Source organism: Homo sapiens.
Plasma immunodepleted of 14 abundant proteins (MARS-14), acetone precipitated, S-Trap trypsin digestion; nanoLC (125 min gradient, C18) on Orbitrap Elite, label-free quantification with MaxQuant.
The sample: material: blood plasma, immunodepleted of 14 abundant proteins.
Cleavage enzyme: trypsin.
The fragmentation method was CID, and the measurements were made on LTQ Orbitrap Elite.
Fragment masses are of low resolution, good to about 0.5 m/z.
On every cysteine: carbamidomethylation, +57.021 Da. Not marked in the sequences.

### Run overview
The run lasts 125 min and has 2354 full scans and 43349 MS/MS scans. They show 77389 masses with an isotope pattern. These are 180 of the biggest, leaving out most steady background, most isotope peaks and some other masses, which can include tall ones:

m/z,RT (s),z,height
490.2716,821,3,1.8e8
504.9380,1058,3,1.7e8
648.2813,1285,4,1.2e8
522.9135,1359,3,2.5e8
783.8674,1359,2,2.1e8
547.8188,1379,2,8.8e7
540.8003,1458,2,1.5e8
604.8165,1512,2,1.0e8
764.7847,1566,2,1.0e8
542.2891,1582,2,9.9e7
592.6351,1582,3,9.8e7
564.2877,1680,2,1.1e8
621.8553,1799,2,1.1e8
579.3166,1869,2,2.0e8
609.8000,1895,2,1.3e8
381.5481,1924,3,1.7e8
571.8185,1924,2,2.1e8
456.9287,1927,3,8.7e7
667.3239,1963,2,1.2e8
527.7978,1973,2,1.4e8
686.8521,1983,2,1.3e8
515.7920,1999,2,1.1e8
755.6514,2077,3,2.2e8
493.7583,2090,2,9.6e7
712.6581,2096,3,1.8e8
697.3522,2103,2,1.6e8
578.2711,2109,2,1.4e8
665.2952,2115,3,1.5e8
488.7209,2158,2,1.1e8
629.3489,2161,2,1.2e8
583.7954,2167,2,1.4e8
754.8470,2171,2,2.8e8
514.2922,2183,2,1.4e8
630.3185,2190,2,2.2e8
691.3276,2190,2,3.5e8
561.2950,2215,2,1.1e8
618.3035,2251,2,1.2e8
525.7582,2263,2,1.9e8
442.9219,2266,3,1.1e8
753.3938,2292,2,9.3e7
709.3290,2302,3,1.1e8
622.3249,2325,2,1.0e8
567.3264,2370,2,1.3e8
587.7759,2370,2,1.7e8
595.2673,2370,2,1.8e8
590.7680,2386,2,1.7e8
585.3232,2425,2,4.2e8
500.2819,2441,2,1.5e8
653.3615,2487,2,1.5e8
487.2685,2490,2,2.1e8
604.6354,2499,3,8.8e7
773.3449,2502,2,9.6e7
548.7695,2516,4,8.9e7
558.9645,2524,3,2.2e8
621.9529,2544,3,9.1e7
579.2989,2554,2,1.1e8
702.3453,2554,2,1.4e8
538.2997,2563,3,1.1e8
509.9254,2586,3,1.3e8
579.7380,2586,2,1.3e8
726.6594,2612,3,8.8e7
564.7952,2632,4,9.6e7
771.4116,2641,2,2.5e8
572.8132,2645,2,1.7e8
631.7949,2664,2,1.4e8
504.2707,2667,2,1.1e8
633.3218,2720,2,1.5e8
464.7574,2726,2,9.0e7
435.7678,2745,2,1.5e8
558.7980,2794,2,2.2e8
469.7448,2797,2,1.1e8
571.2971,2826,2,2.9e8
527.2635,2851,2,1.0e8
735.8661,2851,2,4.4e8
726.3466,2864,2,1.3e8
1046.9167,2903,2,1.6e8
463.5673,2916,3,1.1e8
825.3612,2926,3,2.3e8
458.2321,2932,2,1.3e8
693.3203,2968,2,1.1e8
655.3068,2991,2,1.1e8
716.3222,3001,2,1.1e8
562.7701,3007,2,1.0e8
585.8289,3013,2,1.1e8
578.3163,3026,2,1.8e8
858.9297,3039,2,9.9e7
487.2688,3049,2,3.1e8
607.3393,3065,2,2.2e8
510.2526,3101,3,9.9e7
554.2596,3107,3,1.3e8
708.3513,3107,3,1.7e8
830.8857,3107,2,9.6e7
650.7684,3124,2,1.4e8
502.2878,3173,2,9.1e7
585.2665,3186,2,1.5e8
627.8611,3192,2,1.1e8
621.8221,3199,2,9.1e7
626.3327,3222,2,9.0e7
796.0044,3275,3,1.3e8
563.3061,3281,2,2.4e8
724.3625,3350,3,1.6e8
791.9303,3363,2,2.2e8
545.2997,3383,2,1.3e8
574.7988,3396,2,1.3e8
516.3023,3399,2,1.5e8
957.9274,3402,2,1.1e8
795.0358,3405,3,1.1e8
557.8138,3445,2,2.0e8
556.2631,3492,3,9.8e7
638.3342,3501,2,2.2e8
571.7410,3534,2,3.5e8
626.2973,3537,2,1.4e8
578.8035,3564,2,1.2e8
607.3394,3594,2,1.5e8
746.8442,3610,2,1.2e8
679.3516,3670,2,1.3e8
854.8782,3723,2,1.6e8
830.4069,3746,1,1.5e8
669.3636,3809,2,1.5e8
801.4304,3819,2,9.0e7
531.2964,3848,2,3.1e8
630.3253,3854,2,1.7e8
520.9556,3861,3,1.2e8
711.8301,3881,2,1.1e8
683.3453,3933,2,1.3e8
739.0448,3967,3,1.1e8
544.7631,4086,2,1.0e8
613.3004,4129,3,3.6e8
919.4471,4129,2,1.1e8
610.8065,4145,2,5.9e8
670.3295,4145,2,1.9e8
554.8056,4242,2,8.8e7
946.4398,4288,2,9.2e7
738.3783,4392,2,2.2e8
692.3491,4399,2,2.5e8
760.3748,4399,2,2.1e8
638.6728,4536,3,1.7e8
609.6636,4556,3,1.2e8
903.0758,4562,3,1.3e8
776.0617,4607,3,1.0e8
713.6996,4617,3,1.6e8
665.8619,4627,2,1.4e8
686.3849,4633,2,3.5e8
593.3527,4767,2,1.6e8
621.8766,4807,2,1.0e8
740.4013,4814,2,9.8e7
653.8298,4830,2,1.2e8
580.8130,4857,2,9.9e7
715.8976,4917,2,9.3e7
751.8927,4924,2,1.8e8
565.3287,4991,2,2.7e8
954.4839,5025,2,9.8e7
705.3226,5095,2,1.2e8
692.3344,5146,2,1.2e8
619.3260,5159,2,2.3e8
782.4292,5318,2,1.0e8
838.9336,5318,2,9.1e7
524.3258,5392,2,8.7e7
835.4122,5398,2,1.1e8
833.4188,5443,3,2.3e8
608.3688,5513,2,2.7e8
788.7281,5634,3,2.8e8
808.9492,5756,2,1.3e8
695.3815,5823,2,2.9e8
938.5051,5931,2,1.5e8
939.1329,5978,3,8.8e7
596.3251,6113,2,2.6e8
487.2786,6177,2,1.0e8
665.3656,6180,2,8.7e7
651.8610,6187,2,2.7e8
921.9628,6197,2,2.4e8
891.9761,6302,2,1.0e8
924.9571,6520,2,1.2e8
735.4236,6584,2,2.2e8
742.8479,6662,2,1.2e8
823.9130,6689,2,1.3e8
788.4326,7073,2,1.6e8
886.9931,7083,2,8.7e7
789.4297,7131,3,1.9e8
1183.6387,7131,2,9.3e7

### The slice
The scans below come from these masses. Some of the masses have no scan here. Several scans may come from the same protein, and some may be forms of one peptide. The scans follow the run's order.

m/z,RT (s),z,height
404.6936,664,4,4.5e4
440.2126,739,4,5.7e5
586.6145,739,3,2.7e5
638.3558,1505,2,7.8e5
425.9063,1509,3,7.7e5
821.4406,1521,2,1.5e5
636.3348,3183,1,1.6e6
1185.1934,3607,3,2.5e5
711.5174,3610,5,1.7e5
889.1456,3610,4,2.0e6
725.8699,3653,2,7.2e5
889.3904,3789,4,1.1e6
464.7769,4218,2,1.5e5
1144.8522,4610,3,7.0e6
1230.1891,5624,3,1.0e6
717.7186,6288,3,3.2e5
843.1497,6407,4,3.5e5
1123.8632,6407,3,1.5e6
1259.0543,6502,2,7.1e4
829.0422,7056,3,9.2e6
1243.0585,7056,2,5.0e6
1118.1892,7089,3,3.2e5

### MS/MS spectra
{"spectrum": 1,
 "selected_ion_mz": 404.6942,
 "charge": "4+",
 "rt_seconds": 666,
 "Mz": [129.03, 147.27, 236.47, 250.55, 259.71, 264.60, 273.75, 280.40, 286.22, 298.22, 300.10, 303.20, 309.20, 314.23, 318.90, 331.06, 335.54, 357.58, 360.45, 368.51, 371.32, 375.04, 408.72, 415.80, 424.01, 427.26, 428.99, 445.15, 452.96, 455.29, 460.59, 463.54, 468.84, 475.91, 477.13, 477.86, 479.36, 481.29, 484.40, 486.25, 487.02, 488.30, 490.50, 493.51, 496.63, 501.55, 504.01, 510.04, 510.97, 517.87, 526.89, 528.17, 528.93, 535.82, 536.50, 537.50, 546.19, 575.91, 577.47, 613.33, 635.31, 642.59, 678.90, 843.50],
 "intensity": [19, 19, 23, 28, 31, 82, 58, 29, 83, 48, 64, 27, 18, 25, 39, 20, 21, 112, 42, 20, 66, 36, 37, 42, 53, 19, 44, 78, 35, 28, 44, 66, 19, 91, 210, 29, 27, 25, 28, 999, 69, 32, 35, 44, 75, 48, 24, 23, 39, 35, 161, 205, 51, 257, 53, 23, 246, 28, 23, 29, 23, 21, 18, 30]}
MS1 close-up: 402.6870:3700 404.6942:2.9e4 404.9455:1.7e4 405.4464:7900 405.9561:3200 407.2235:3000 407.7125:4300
Interpreted peaks:
| m/z | ion |
|---|---|
| 484.40 | y4 |
| 613.33 | y5 |
| 371.32 | y6^2+ |
| 286.22 | y7^3+ |
| 486.25 | y8^2+ |
| 535.82 | y9^2+ |
| 357.58 | y9^3+ |
| 298.22 | b2 |
| 445.15 | b3 |
| 546.19 | b4 |
| 477.13 | y8-H2O^2+ |
| 526.89 | y9-H2O^2+ |
| 528.17 | b4-H2O |
| 264.60 | b4-H2O^2+ |
Likeliest peptide: HCFTVDDKEHSIK
Probability correct: 99%
Source protein: Complement factor B (CFB, P00751)

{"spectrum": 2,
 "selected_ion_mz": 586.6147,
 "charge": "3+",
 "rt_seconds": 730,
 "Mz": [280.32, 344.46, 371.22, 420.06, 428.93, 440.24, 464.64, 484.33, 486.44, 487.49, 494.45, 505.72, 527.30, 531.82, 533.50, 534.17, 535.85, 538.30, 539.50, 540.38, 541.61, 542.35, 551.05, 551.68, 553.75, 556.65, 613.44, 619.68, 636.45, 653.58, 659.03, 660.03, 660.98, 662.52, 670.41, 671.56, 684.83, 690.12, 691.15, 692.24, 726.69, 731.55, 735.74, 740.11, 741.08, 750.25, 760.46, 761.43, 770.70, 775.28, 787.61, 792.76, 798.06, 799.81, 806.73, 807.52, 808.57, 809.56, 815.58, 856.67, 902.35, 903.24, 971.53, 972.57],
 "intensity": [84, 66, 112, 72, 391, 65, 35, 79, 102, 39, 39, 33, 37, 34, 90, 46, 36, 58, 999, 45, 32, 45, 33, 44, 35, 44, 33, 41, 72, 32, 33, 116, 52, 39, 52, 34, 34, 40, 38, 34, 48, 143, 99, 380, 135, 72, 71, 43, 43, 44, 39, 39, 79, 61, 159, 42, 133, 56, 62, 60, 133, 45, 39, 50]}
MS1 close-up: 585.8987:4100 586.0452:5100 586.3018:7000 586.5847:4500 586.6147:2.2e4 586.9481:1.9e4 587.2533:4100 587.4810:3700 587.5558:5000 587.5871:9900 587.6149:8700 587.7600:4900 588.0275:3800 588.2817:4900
Relative to scan 1, the neutral mass is about 142.07 Da heavier. The peaks in common include that scan's y4, y5, y6^2+, y8^2+ and y9^2+. Moved by the same mass: that scan's b2 to 440.24 (b4 here).
Interpreted peaks:
| m/z | ion |
|---|---|
| 484.33 | y4 |
| 613.44 | y5 |
| 371.22 | y6^2+ |
| 428.93 | y7^2+ |
| 971.53 | y8 |
| 486.44 | y8^2+ |
| 535.85 | y9^2+ |
| 660.03 | y11^2+ |
| 740.11 | y12^2+ |
| 808.57 | y13^2+ |
| 539.50 | y13^3+ |
| 280.32 | b3 |
| 440.24 | b4 |
| 902.35 | b8 |
| 806.73 | b14^2+ |
| 533.50 | y13-H2O^3+ |
| 903.24 | b8 iso1 |
Likeliest peptide: AAHCFTVDDKEHSIK
Probability correct: 99%
Source protein: Complement factor B (CFB, P00751)

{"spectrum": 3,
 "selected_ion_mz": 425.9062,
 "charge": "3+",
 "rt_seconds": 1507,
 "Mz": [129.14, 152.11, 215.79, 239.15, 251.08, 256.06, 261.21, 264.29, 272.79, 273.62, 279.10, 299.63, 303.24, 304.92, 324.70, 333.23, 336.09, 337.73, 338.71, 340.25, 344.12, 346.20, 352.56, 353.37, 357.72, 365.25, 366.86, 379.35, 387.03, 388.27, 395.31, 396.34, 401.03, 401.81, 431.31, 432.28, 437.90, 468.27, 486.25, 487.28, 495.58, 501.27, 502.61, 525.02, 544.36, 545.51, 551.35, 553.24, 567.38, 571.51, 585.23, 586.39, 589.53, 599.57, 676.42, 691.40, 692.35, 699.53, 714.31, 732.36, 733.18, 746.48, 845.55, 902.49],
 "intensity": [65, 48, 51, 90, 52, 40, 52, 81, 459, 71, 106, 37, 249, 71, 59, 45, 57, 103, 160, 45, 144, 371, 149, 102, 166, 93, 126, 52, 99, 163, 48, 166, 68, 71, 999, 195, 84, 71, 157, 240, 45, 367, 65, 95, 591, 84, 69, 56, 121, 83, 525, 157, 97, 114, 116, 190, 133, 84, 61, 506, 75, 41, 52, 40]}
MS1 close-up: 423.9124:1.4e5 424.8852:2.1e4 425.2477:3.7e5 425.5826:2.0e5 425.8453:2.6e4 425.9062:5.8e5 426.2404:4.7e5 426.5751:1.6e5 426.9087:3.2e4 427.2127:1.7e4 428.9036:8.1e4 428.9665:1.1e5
Interpreted peaks:
| m/z | ion |
|---|---|
| 303.24 | y2 |
| 152.11 | y2^2+ |
| 431.31 | y3 |
| 544.36 | y4 |
| 272.79 | y4^2+ |
| 691.40 | y5 |
| 346.20 | y5^2+ |
| 525.02 | y8^2+ |
| 486.25 | b4 |
| 585.23 | b5 |
| 732.36 | b6 |
| 366.86 | b6^2+ |
| 845.55 | b7 |
| 487.28 | b8^2+ |
| 551.35 | b9^2+ |
| 902.49 | y7-NH3 |
| 340.25 | b3-NH3 |
| 468.27 | b4-H2O |
| 357.72 | b6-H2O^2+ |
| 432.28 | y3 iso1 |
| 545.51 | y4 iso1 |
| 586.39 | b5 iso1 |
| 733.18 | b6 iso1 |
Likeliest peptide: VKEEVFIQQR
Probability correct: 90%
Also possible: SPMDLSTIKRK, probability 5%
More than one peptide fits the precursor and some of the fragments.
Source protein: von Willebrand factor (VWF, P04275)

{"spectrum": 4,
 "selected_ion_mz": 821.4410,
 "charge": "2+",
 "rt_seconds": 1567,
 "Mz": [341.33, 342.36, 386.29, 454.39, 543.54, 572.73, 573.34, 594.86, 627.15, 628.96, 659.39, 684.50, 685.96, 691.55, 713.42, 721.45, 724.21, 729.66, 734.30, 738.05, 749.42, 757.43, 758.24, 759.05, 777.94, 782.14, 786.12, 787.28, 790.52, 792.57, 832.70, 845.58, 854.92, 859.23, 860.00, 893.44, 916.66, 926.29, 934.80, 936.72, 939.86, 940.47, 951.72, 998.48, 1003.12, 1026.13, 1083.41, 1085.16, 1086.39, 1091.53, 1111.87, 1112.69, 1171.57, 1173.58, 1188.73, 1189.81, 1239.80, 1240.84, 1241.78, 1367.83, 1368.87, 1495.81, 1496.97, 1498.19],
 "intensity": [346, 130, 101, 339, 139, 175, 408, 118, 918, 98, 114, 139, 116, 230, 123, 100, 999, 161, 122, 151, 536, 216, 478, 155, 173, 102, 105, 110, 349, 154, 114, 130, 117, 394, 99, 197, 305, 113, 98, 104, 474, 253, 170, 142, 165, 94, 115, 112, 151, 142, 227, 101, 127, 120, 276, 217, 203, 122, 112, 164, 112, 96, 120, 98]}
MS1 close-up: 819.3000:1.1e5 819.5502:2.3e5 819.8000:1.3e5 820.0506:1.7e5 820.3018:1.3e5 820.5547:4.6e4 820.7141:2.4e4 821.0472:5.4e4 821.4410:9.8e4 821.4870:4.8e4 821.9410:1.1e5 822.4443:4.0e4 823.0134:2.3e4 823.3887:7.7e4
Interpreted peaks:
| m/z | ion |
|---|---|
| 691.55 | y5 |
| 792.57 | y6 |
| 893.44 | y7 |
| 1091.53 | y9 |
| 1188.73 | y10 |
| 729.66 | y12^2+ |
| 786.12 | y13^2+ |
| 341.33 | b3 |
| 454.39 | b4 |
| 951.72 | b9 |
| 1239.80 | b11 |
| 1367.83 | b12 |
| 684.50 | b12^2+ |
| 1495.81 | b13 |
| 386.29 | y3-NH3 |
| 832.70 | b8-H2O |
| 1189.81 | y10 iso1 |
| 1240.84 | b11 iso1 |
| 1368.87 | b12 iso1 |
Likeliest peptide: ALRLPPTTTCQQQK
Probability correct: 99%
Source protein: Complement factor B (CFB, P00751)

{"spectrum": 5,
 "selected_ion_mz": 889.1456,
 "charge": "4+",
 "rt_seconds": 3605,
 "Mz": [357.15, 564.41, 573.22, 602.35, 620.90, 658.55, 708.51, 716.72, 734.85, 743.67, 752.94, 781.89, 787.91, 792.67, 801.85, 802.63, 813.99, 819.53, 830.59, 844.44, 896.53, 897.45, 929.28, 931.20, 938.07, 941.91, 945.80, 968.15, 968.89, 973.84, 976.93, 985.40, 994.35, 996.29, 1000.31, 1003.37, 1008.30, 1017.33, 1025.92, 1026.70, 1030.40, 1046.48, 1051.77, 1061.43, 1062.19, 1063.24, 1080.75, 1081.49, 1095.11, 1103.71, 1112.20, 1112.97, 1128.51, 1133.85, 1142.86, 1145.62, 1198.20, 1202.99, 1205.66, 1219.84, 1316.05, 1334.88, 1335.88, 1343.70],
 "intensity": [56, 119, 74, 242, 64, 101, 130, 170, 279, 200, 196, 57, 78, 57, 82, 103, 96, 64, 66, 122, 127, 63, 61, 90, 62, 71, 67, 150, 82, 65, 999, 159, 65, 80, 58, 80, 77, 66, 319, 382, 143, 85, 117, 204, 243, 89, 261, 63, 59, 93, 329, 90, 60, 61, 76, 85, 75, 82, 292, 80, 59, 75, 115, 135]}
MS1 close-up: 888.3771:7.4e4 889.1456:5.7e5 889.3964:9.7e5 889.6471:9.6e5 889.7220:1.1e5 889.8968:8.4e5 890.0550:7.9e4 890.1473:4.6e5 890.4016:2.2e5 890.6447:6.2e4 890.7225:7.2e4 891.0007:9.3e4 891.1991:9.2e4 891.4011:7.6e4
Interpreted peaks:
| m/z | ion |
|---|---|
| 602.35 | y6 |
| 1080.75 | y11 |
| 620.90 | y12^2+ |
| 781.89 | y16^2+ |
| 896.53 | y18^2+ |
| 976.93 | y19^2+ |
| 1025.92 | y20^2+ |
| 1061.43 | y21^2+ |
| 1112.20 | y22^2+ |
| 357.15 | b6^2+ |
| 844.44 | b7 |
| 1030.40 | b8 |
| 1145.62 | b9 |
| 573.22 | b9^2+ |
| 716.72 | b12^2+ |
| 801.85 | b14^2+ |
| 996.29 | b17^2+ |
| 1128.51 | b9-NH3 |
| 1051.77 | b29^3+ or b19-H2O^2+ |
Likeliest peptide: QCRPNGMWDGETAVCDNGAGHCPNPGISLGAVR
Probability correct: 99%
Source protein: Complement C2 (C2, P06681)

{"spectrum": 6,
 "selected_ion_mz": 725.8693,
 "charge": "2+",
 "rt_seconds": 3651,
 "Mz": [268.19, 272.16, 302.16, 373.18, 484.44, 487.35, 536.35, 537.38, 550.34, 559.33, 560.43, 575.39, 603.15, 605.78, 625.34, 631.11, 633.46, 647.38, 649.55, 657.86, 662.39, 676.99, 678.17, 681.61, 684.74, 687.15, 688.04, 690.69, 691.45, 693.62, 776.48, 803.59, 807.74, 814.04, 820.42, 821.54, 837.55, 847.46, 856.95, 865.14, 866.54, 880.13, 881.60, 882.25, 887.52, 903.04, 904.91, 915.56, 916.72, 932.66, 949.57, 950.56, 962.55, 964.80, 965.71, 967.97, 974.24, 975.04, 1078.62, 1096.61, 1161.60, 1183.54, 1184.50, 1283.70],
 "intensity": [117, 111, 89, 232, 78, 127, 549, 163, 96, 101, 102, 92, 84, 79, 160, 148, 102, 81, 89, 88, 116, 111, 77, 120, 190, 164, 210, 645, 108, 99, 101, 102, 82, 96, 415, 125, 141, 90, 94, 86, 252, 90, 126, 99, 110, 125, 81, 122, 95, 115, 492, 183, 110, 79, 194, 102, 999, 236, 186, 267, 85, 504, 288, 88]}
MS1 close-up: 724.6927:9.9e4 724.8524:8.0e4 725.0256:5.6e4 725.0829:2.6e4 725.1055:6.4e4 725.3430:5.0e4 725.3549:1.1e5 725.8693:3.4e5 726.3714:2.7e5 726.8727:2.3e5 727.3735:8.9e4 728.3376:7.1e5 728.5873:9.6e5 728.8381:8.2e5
Interpreted peaks:
| m/z | ion |
|---|---|
| 272.16 | y2 |
| 373.18 | y3 |
| 536.35 | y4 |
| 649.55 | y5 |
| 820.42 | y7 |
| 949.57 | y8 |
| 1096.61 | y9 |
| 1183.54 | y10 |
| 690.69 | y12^2+ |
| 268.19 | b3 |
| 915.56 | b9 |
| 1078.62 | b10 |
| 484.44 | b5-H2O |
| 1161.60 | b11-H2O |
| 537.38 | y4 iso1 |
| 821.54 | y7 iso1 |
| 950.56 | y8 iso1 |
| 1184.50 | y10 iso1 |
Likeliest peptide: APVSFENGIYTPR
Probability correct: 99%
Source protein: Complement C2 (C2, P06681)

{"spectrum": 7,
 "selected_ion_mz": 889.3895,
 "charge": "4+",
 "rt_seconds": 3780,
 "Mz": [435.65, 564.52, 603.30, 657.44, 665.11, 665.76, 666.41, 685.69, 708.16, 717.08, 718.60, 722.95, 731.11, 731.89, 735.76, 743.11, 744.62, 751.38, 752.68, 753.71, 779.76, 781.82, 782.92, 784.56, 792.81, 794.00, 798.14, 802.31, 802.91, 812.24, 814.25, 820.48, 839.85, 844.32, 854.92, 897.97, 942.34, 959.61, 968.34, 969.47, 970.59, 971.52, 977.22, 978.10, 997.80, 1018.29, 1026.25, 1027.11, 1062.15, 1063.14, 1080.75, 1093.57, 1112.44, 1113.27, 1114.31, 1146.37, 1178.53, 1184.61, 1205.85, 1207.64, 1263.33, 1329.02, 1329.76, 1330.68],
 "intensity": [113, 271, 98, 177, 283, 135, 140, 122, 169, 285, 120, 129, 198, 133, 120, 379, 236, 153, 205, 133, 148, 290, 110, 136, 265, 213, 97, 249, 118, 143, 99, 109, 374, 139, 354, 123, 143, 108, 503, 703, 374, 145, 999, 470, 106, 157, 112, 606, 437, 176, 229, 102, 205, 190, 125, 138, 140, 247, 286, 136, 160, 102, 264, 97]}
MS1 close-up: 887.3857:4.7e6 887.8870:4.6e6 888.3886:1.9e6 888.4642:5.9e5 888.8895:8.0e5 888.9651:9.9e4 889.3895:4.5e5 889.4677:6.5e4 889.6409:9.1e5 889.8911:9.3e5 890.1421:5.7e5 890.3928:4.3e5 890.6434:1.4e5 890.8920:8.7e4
Against scan 5, the neutral mass is about 0.98 Da heavier. Shared peaks include scan 5's b7, b12^2+, y11, y16^2+, y19^2+ and y22^2+.
Interpreted peaks:
| m/z | ion |
|---|---|
| 1080.75 | y11 |
| 781.82 | y16^2+ |
| 839.85 | y17^2+ |
| 977.22 | y19^2+ |
| 1062.15 | y21^2+ |
| 1112.44 | y22^2+ |
| 1205.85 | y24^2+ |
| 1263.33 | y25^2+ |
| 844.32 | b7 |
| 666.41 | b11^2+ |
| 717.08 | b12^2+ |
Likeliest peptide: QCRPNGMWDGETAVCDN[+0.9840]GAGHCPNPGISLGAVR
Probability correct: 70%
Source protein: Complement C2 (C2, P06681), if the peptide is right

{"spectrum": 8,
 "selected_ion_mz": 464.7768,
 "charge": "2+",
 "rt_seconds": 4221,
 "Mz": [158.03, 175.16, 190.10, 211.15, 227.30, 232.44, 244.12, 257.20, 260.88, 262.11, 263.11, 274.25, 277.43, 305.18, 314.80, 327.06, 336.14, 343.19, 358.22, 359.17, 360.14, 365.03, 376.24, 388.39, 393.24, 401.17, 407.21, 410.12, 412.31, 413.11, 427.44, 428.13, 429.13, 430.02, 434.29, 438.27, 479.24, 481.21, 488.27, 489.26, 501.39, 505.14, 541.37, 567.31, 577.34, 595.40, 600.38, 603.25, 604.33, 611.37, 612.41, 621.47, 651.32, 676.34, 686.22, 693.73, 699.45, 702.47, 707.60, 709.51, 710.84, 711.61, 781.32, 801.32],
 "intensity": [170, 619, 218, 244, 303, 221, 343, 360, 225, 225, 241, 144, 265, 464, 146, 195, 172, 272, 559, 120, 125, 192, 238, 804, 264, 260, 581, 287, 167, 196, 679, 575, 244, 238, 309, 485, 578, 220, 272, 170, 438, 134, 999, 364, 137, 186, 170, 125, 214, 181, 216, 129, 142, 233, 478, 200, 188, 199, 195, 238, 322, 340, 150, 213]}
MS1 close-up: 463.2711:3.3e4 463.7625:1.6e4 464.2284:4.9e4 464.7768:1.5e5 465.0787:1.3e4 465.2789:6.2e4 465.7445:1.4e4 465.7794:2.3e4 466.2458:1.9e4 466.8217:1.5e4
Interpreted peaks:
| m/z | ion |
|---|---|
| 388.39 | y4 |
| 501.39 | y5 |
| 358.22 | y7^2+ |
| 428.13 | b4 |
| 541.37 | b5 |
| 612.41 | b6 |
| 711.61 | b7 |
| 595.40 | b6-NH3 |
Likeliest peptide: [+27.9949]-GQTLLAVAK
Probability correct: 70%
Also possible: DQLALAIGK, probability 15%
More than one peptide fits the precursor and some of the fragments.
Source protein: Leucine-rich alpha-2-glycoprotein (LRG1, P02750), if the peptide is right

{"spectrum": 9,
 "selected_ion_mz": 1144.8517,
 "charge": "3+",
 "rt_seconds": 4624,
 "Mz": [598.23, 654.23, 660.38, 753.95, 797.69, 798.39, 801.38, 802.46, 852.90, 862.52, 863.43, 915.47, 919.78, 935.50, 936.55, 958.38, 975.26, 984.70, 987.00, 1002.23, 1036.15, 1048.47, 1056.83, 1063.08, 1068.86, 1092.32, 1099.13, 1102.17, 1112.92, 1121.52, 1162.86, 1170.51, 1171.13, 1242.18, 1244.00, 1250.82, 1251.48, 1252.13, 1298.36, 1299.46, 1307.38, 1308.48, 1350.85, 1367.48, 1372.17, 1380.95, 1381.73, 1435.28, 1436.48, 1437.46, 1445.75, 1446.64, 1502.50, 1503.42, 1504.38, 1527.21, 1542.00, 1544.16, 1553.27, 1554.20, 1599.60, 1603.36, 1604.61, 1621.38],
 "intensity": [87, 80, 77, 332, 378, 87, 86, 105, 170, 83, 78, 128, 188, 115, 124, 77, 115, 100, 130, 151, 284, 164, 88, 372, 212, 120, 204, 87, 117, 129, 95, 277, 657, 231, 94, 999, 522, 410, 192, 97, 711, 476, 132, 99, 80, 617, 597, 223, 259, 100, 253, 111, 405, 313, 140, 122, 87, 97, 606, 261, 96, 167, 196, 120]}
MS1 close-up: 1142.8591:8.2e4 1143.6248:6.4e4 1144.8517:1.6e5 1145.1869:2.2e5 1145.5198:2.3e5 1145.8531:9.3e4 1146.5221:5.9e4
Interpreted peaks:
| m/z | ion |
|---|---|
| 935.50 | y9 |
| 1121.52 | y11 |
| 753.95 | y14^2+ |
| 797.69 | y15^2+ |
| 919.78 | y17^2+ |
| 1048.47 | y19^2+ |
| 1099.13 | y20^2+ |
| 1171.13 | y22^2+ |
| 1250.82 | y23^2+ |
| 1307.38 | y24^2+ |
| 1380.95 | y25^2+ |
| 1502.50 | y27^2+ |
| 1002.23 | y27^3+ |
| 1553.27 | y28^2+ |
| 1102.17 | y30^3+ |
| 1435.28 | b27^2+ |
| 1242.18 | y23-H2O^2+ |
| 958.38 | y26-NH3^3+ |
| 654.23 | b6-H2O |
| 801.38 | b7-H2O |
| 660.38 | b12-H2O^2+ |
| 1092.32 | b9 or b19^2+ |
Likeliest peptide: EVVTDQFLCSGTQ[+0.9840]EDESPCKGESGGAVFLER
Probability correct: 40%
Source protein: Complement C2 (C2, P06681), if the peptide is right

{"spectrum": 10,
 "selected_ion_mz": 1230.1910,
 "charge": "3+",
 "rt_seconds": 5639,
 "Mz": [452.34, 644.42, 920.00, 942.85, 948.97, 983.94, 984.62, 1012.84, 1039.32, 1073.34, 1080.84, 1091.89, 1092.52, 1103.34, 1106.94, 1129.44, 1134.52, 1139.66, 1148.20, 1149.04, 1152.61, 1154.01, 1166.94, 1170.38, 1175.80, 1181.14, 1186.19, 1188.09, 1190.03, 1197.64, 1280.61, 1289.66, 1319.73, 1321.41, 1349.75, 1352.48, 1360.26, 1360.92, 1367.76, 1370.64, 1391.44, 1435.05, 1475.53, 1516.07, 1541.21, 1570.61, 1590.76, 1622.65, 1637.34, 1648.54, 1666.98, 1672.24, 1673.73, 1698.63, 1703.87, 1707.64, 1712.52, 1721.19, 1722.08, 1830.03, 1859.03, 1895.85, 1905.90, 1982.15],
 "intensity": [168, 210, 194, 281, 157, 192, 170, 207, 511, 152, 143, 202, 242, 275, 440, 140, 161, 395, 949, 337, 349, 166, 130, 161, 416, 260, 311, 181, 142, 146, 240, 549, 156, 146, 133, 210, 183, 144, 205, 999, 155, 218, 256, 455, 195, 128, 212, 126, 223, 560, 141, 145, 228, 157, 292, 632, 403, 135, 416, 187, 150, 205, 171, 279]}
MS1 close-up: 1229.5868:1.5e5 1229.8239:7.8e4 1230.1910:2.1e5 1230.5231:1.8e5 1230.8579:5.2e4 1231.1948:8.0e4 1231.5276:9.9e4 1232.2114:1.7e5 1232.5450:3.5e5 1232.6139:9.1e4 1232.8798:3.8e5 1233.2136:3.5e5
Interpreted peaks: nothing assigned
Likeliest peptide: unknown

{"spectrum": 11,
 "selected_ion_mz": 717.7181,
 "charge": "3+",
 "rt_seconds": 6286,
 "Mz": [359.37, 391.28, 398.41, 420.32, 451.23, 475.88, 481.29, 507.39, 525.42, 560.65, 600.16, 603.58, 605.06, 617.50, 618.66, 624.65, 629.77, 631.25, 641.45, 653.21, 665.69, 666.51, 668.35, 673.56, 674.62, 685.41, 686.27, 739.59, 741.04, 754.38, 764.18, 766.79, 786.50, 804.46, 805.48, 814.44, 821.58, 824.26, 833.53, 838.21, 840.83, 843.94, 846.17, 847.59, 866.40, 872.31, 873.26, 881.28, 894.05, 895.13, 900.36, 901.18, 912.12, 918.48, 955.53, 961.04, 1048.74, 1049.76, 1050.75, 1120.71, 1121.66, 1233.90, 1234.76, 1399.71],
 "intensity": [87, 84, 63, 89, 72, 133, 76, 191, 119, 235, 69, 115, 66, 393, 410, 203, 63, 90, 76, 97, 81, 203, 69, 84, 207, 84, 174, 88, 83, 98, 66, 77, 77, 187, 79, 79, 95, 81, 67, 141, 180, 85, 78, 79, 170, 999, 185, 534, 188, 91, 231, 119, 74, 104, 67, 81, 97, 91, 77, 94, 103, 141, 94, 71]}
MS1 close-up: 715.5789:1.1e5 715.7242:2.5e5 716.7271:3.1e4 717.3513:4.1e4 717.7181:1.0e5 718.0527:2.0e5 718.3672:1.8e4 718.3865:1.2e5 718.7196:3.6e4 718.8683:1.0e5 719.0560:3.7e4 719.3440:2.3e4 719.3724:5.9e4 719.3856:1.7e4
Interpreted peaks:
| m/z | ion |
|---|---|
| 420.32 | y4 |
| 507.39 | y5 |
| 359.37 | y7^2+ |
| 804.46 | y8 |
| 918.48 | y9 |
| 881.28 | y17^2+ |
| 391.28 | b3 |
| 475.88 | b8^2+ |
| 525.42 | b9^2+ |
| 1120.71 | b10 |
| 1233.90 | b11 |
| 617.50 | b11^2+ |
| 674.62 | b12^2+ |
| 766.79 | b14^2+ |
| 866.40 | b16^2+ |
| 786.50 | y8-H2O |
| 872.31 | y17-H2O^2+ |
| 665.69 | b12-H2O^2+ |
| 805.48 | y8 iso1 |
| 1234.76 | b11 iso1 |
Likeliest peptide: DFQPVLHLVALNSPLSGGMR
Probability correct: 99%
Source protein: Collagen alpha-1(XVIII) chain (COL18A1, P39060)

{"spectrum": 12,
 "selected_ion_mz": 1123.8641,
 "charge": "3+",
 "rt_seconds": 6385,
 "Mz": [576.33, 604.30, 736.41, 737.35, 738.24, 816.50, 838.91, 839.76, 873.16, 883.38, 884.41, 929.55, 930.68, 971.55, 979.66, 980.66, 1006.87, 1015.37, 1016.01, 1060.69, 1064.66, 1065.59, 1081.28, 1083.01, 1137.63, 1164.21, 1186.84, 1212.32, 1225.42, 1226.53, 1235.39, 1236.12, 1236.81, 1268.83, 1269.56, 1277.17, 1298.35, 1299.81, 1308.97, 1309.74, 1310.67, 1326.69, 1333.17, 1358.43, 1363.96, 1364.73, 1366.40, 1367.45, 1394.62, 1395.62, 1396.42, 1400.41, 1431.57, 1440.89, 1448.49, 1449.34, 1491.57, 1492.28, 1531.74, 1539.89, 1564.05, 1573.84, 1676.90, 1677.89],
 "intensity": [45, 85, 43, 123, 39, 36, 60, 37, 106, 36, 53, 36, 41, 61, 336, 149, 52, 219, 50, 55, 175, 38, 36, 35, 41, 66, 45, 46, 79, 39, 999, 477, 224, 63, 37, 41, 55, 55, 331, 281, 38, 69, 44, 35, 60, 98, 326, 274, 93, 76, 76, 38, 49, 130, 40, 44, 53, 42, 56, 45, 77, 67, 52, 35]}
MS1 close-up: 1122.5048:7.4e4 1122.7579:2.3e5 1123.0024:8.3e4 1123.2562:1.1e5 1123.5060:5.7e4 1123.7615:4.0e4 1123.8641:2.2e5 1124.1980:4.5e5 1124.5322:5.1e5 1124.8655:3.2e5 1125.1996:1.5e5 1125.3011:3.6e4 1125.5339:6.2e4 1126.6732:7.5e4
Interpreted peaks:
| m/z | ion |
|---|---|
| 816.50 | y8 |
| 929.55 | y9 |
| 1060.69 | y10 |
| 1431.57 | y13 |
| 1676.90 | y16 |
| 979.66 | y19^2+ |
| 1015.37 | y20^2+ |
| 1064.66 | y21^2+ |
| 1186.84 | y23^2+ |
| 1235.39 | y24^2+ |
| 1308.97 | y25^2+ |
| 873.16 | y25^3+ |
| 1366.40 | y26^2+ |
| 1449.34 | b27^2+ |
| 737.35 | b6-NH3 |
| 883.38 | b7-H2O |
| 884.41 | b7-NH3 |
| 1394.62 | b12-H2O |
| 738.24 | b6-NH3 iso1 |
| 1677.89 | y16 iso1 |
Likeliest peptide: QPYSYDFPEDVAPALGTSFSHMLGATNPTQK
Probability correct: 99%
Source protein: Complement C2 (C2, P06681)

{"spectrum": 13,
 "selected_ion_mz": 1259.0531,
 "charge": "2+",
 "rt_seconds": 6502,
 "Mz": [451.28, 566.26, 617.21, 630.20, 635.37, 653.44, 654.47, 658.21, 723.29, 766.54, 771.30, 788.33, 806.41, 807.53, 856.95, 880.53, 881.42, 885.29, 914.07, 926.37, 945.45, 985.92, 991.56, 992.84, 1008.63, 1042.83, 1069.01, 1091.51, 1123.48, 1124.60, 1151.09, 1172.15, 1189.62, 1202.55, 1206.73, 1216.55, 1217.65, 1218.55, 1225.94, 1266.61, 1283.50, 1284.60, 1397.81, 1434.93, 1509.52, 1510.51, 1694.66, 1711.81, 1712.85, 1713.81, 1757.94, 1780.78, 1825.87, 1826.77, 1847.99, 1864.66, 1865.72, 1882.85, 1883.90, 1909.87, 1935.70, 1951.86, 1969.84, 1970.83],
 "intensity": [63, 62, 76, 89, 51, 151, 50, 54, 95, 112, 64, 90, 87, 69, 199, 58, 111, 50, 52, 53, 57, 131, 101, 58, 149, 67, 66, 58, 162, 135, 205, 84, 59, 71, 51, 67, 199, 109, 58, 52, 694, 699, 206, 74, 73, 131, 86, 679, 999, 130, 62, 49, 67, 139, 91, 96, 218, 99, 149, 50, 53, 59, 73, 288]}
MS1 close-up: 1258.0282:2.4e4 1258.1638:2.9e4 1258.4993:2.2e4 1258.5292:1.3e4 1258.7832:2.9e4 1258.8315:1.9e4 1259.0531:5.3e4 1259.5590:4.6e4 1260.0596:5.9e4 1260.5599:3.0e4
Interpreted peaks:
| m/z | ion |
|---|---|
| 451.28 | y3 |
| 566.26 | y4 |
| 653.44 | y5 |
| 766.54 | y6 |
| 880.53 | y7 |
| 1008.63 | y8 |
| 1123.48 | y9 |
| 1283.50 | y10 |
| 1711.81 | y13 |
| 1825.87 | y14 |
| 1882.85 | y15 |
| 1969.84 | y16 |
| 985.92 | y16^2+ |
| 806.41 | b8 |
| 1509.52 | b13 |
| 1864.66 | b16 |
| 991.56 | y8-NH3 |
| 1266.61 | y10-NH3 |
| 1694.66 | y13-NH3 |
| 1865.72 | y15-NH3 |
| 617.21 | b6-H2O |
| 788.33 | b8-H2O |
| 885.29 | b9-H2O |
| 1216.55 | b11-H2O |
| 1217.65 | b11-NH3 |
| 654.47 | y5 iso1 |
| 1124.60 | y9 iso1 |
| 1218.55 | b11-NH3 iso1 |
| 1284.60 | y10 iso1 |
Likeliest peptide: DGFDISGNPW[+31.9898]ICDQNLSDLYR
Probability correct: 85%
Source protein: Leucine-rich alpha-2-glycoprotein (LRG1, P02750)

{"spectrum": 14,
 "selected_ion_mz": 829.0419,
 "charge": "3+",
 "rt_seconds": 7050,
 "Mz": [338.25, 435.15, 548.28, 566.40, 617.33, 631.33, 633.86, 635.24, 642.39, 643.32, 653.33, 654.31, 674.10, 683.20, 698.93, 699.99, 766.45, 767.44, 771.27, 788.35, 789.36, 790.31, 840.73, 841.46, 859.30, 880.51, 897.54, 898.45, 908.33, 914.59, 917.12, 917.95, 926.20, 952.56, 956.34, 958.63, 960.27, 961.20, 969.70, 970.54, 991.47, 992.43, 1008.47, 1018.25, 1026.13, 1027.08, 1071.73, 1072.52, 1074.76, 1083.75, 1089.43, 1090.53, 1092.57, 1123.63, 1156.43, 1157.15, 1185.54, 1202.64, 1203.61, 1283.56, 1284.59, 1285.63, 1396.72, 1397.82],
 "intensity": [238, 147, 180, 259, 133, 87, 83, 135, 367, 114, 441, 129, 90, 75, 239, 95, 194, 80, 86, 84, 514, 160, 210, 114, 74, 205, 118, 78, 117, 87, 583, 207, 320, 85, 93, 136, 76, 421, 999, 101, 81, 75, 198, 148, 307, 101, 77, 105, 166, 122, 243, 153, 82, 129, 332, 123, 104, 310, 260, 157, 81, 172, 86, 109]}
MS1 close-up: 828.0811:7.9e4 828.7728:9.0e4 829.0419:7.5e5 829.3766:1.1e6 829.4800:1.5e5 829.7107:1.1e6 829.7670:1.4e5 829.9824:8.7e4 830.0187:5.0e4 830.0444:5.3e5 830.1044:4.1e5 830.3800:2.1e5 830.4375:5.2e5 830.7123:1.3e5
Compared with scan 13, this peptide measures about 31.99 Da lighter. Recurring here: that scan's y4, y5, y6, y7, y8, y9 and y10. Shifted by that mass, divided by the ion's charge: that scan's y16^2+ to 969.70.
Interpreted peaks:
| m/z | ion |
|---|---|
| 338.25 | y2 |
| 566.40 | y4 |
| 653.33 | y5 |
| 766.45 | y6 |
| 880.51 | y7 |
| 1008.47 | y8 |
| 1123.63 | y9 |
| 1283.56 | y10 |
| 642.39 | y10^2+ |
| 1396.72 | y11 |
| 698.93 | y11^2+ |
| 840.73 | y13^2+ |
| 897.54 | y14^2+ |
| 926.20 | y15^2+ |
| 969.70 | y16^2+ |
| 1026.13 | y17^2+ |
| 1083.75 | y18^2+ |
| 1157.15 | y19^2+ |
| 435.15 | b4 |
| 548.28 | b5 |
| 635.24 | b6 |
| 1089.43 | b10 |
| 1202.64 | b11 |
| 917.12 | b16^2+ |
| 1018.25 | b18^2+ |
| 1156.43 | b20^2+ |
| 617.33 | b6-H2O |
| 788.35 | b8-H2O |
| 789.36 | b8-NH3 |
| 1072.52 | b10-NH3 |
| 1074.76 | b19^2+ or y18-H2O^2+ |
| 1185.54 | y20^2+ or b11-NH3 |
| 654.31 | y5 iso1 |
| 767.44 | y6 iso1 |
| 790.31 | b8-NH3 iso1 |
| 1090.53 | b10 iso1 |
| 1203.61 | b11 iso1 |
| 1284.59 | y10 iso1 |
Likeliest peptide: DGFDISGNPWICDQNLSDLYR
Probability correct: 99%
Source protein: Leucine-rich alpha-2-glycoprotein (LRG1, P02750)

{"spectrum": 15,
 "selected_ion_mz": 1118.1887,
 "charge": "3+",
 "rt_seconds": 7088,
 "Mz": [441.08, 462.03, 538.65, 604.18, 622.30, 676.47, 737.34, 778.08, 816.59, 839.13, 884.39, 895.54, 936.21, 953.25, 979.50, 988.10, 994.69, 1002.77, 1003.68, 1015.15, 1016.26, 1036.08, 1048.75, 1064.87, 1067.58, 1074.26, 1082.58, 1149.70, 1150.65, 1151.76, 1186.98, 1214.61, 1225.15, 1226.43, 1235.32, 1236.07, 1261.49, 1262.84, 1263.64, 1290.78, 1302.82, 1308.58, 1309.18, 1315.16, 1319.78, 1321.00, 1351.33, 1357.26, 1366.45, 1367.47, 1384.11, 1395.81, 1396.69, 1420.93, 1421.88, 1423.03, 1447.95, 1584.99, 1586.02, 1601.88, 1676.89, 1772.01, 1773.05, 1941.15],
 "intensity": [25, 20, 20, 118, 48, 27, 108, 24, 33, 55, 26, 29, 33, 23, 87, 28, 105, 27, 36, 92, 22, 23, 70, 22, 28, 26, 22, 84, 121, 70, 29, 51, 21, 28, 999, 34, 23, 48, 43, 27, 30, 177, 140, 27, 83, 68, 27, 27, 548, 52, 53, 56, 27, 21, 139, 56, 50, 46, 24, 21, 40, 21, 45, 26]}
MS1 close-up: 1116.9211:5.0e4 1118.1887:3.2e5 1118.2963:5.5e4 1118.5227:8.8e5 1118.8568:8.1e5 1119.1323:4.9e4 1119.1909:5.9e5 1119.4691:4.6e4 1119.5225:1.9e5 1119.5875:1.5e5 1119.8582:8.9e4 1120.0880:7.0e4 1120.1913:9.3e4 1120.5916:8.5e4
Relative to scan 12, this peptide measures about 17.03 Da lighter. Shared peaks include that scan's y8, y19^2+, y20^2+, y21^2+, y24^2+, y25^2+ and y26^2+.
Interpreted peaks:
| m/z | ion |
|---|---|
| 816.59 | y8 |
| 895.54 | y17^2+ |
| 979.50 | y19^2+ |
| 1015.15 | y20^2+ |
| 1064.87 | y21^2+ |
| 1235.32 | y24^2+ |
| 1308.58 | y25^2+ |
| 1366.45 | y26^2+ |
| 1447.95 | y27^2+ |
| 994.69 | y28^3+ |
| 622.30 | b5 |
| 737.34 | b6 |
| 884.39 | b7 |
| 1395.81 | b12 |
| 604.18 | b5-H2O |
| 1396.69 | b12 iso1 |
Likeliest peptide: [-17.0265]-QPYSYDFPEDVAPALGTSFSHMLGATNPTQK
Probability correct: 90%
Source protein: Complement C2 (C2, P06681)

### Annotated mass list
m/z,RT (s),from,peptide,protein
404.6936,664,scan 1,HCFTVDDKEHSIK,CFB
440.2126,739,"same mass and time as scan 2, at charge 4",AAHCFTVDDKEHSIK,CFB
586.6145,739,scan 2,AAHCFTVDDKEHSIK,CFB
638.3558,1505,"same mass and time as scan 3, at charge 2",VKEEVFIQQR,VWF
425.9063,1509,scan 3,VKEEVFIQQR,VWF
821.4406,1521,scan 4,ALRLPPTTTCQQQK,CFB
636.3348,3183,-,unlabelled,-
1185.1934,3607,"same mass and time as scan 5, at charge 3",QCRPNGMWDGETAVCDNGAGHCPNPGISLGAVR,C2
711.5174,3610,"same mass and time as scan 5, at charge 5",QCRPNGMWDGETAVCDNGAGHCPNPGISLGAVR,C2
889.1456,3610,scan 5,QCRPNGMWDGETAVCDNGAGHCPNPGISLGAVR,C2
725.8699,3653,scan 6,APVSFENGIYTPR,C2
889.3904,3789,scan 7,QCRPNGMWDGETAVCDN[+0.9840]GAGHCPNPGISLGAVR (uncertain),"C2, if the peptide is right"
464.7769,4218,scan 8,[+27.9949]-GQTLLAVAK (uncertain),"LRG1, if the peptide is right"
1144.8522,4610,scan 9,EVVTDQFLCSGTQ[+0.9840]EDESPCKGESGGAVFLER (only a guess),"C2, if the peptide is right"
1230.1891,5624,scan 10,unlabelled,-
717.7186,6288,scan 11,DFQPVLHLVALNSPLSGGMR,COL18A1
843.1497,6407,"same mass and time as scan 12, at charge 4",QPYSYDFPEDVAPALGTSFSHMLGATNPTQK,C2
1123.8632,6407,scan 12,QPYSYDFPEDVAPALGTSFSHMLGATNPTQK,C2
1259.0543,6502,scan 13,DGFDISGNPW[+31.9898]ICDQNLSDLYR,LRG1
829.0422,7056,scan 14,DGFDISGNPWICDQNLSDLYR,LRG1
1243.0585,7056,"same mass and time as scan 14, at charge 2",DGFDISGNPWICDQNLSDLYR,LRG1
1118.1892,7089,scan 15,[-17.0265]-QPYSYDFPEDVAPALGTSFSHMLGATNPTQK,C2

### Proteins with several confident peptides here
- Scans 1, 2 and 4: 3 peptides of Complement factor B (CFB, P00751). These scans cover residues 524-538 and 606-619 of its 764 residues.
- Scans 5, 6, 12 and 15: 3 peptides of Complement C2 (C2, P06681). These scans cover residues 91-103, 130-162 and 206-236 of its 752 residues. Scans 7 and 9 may belong here too.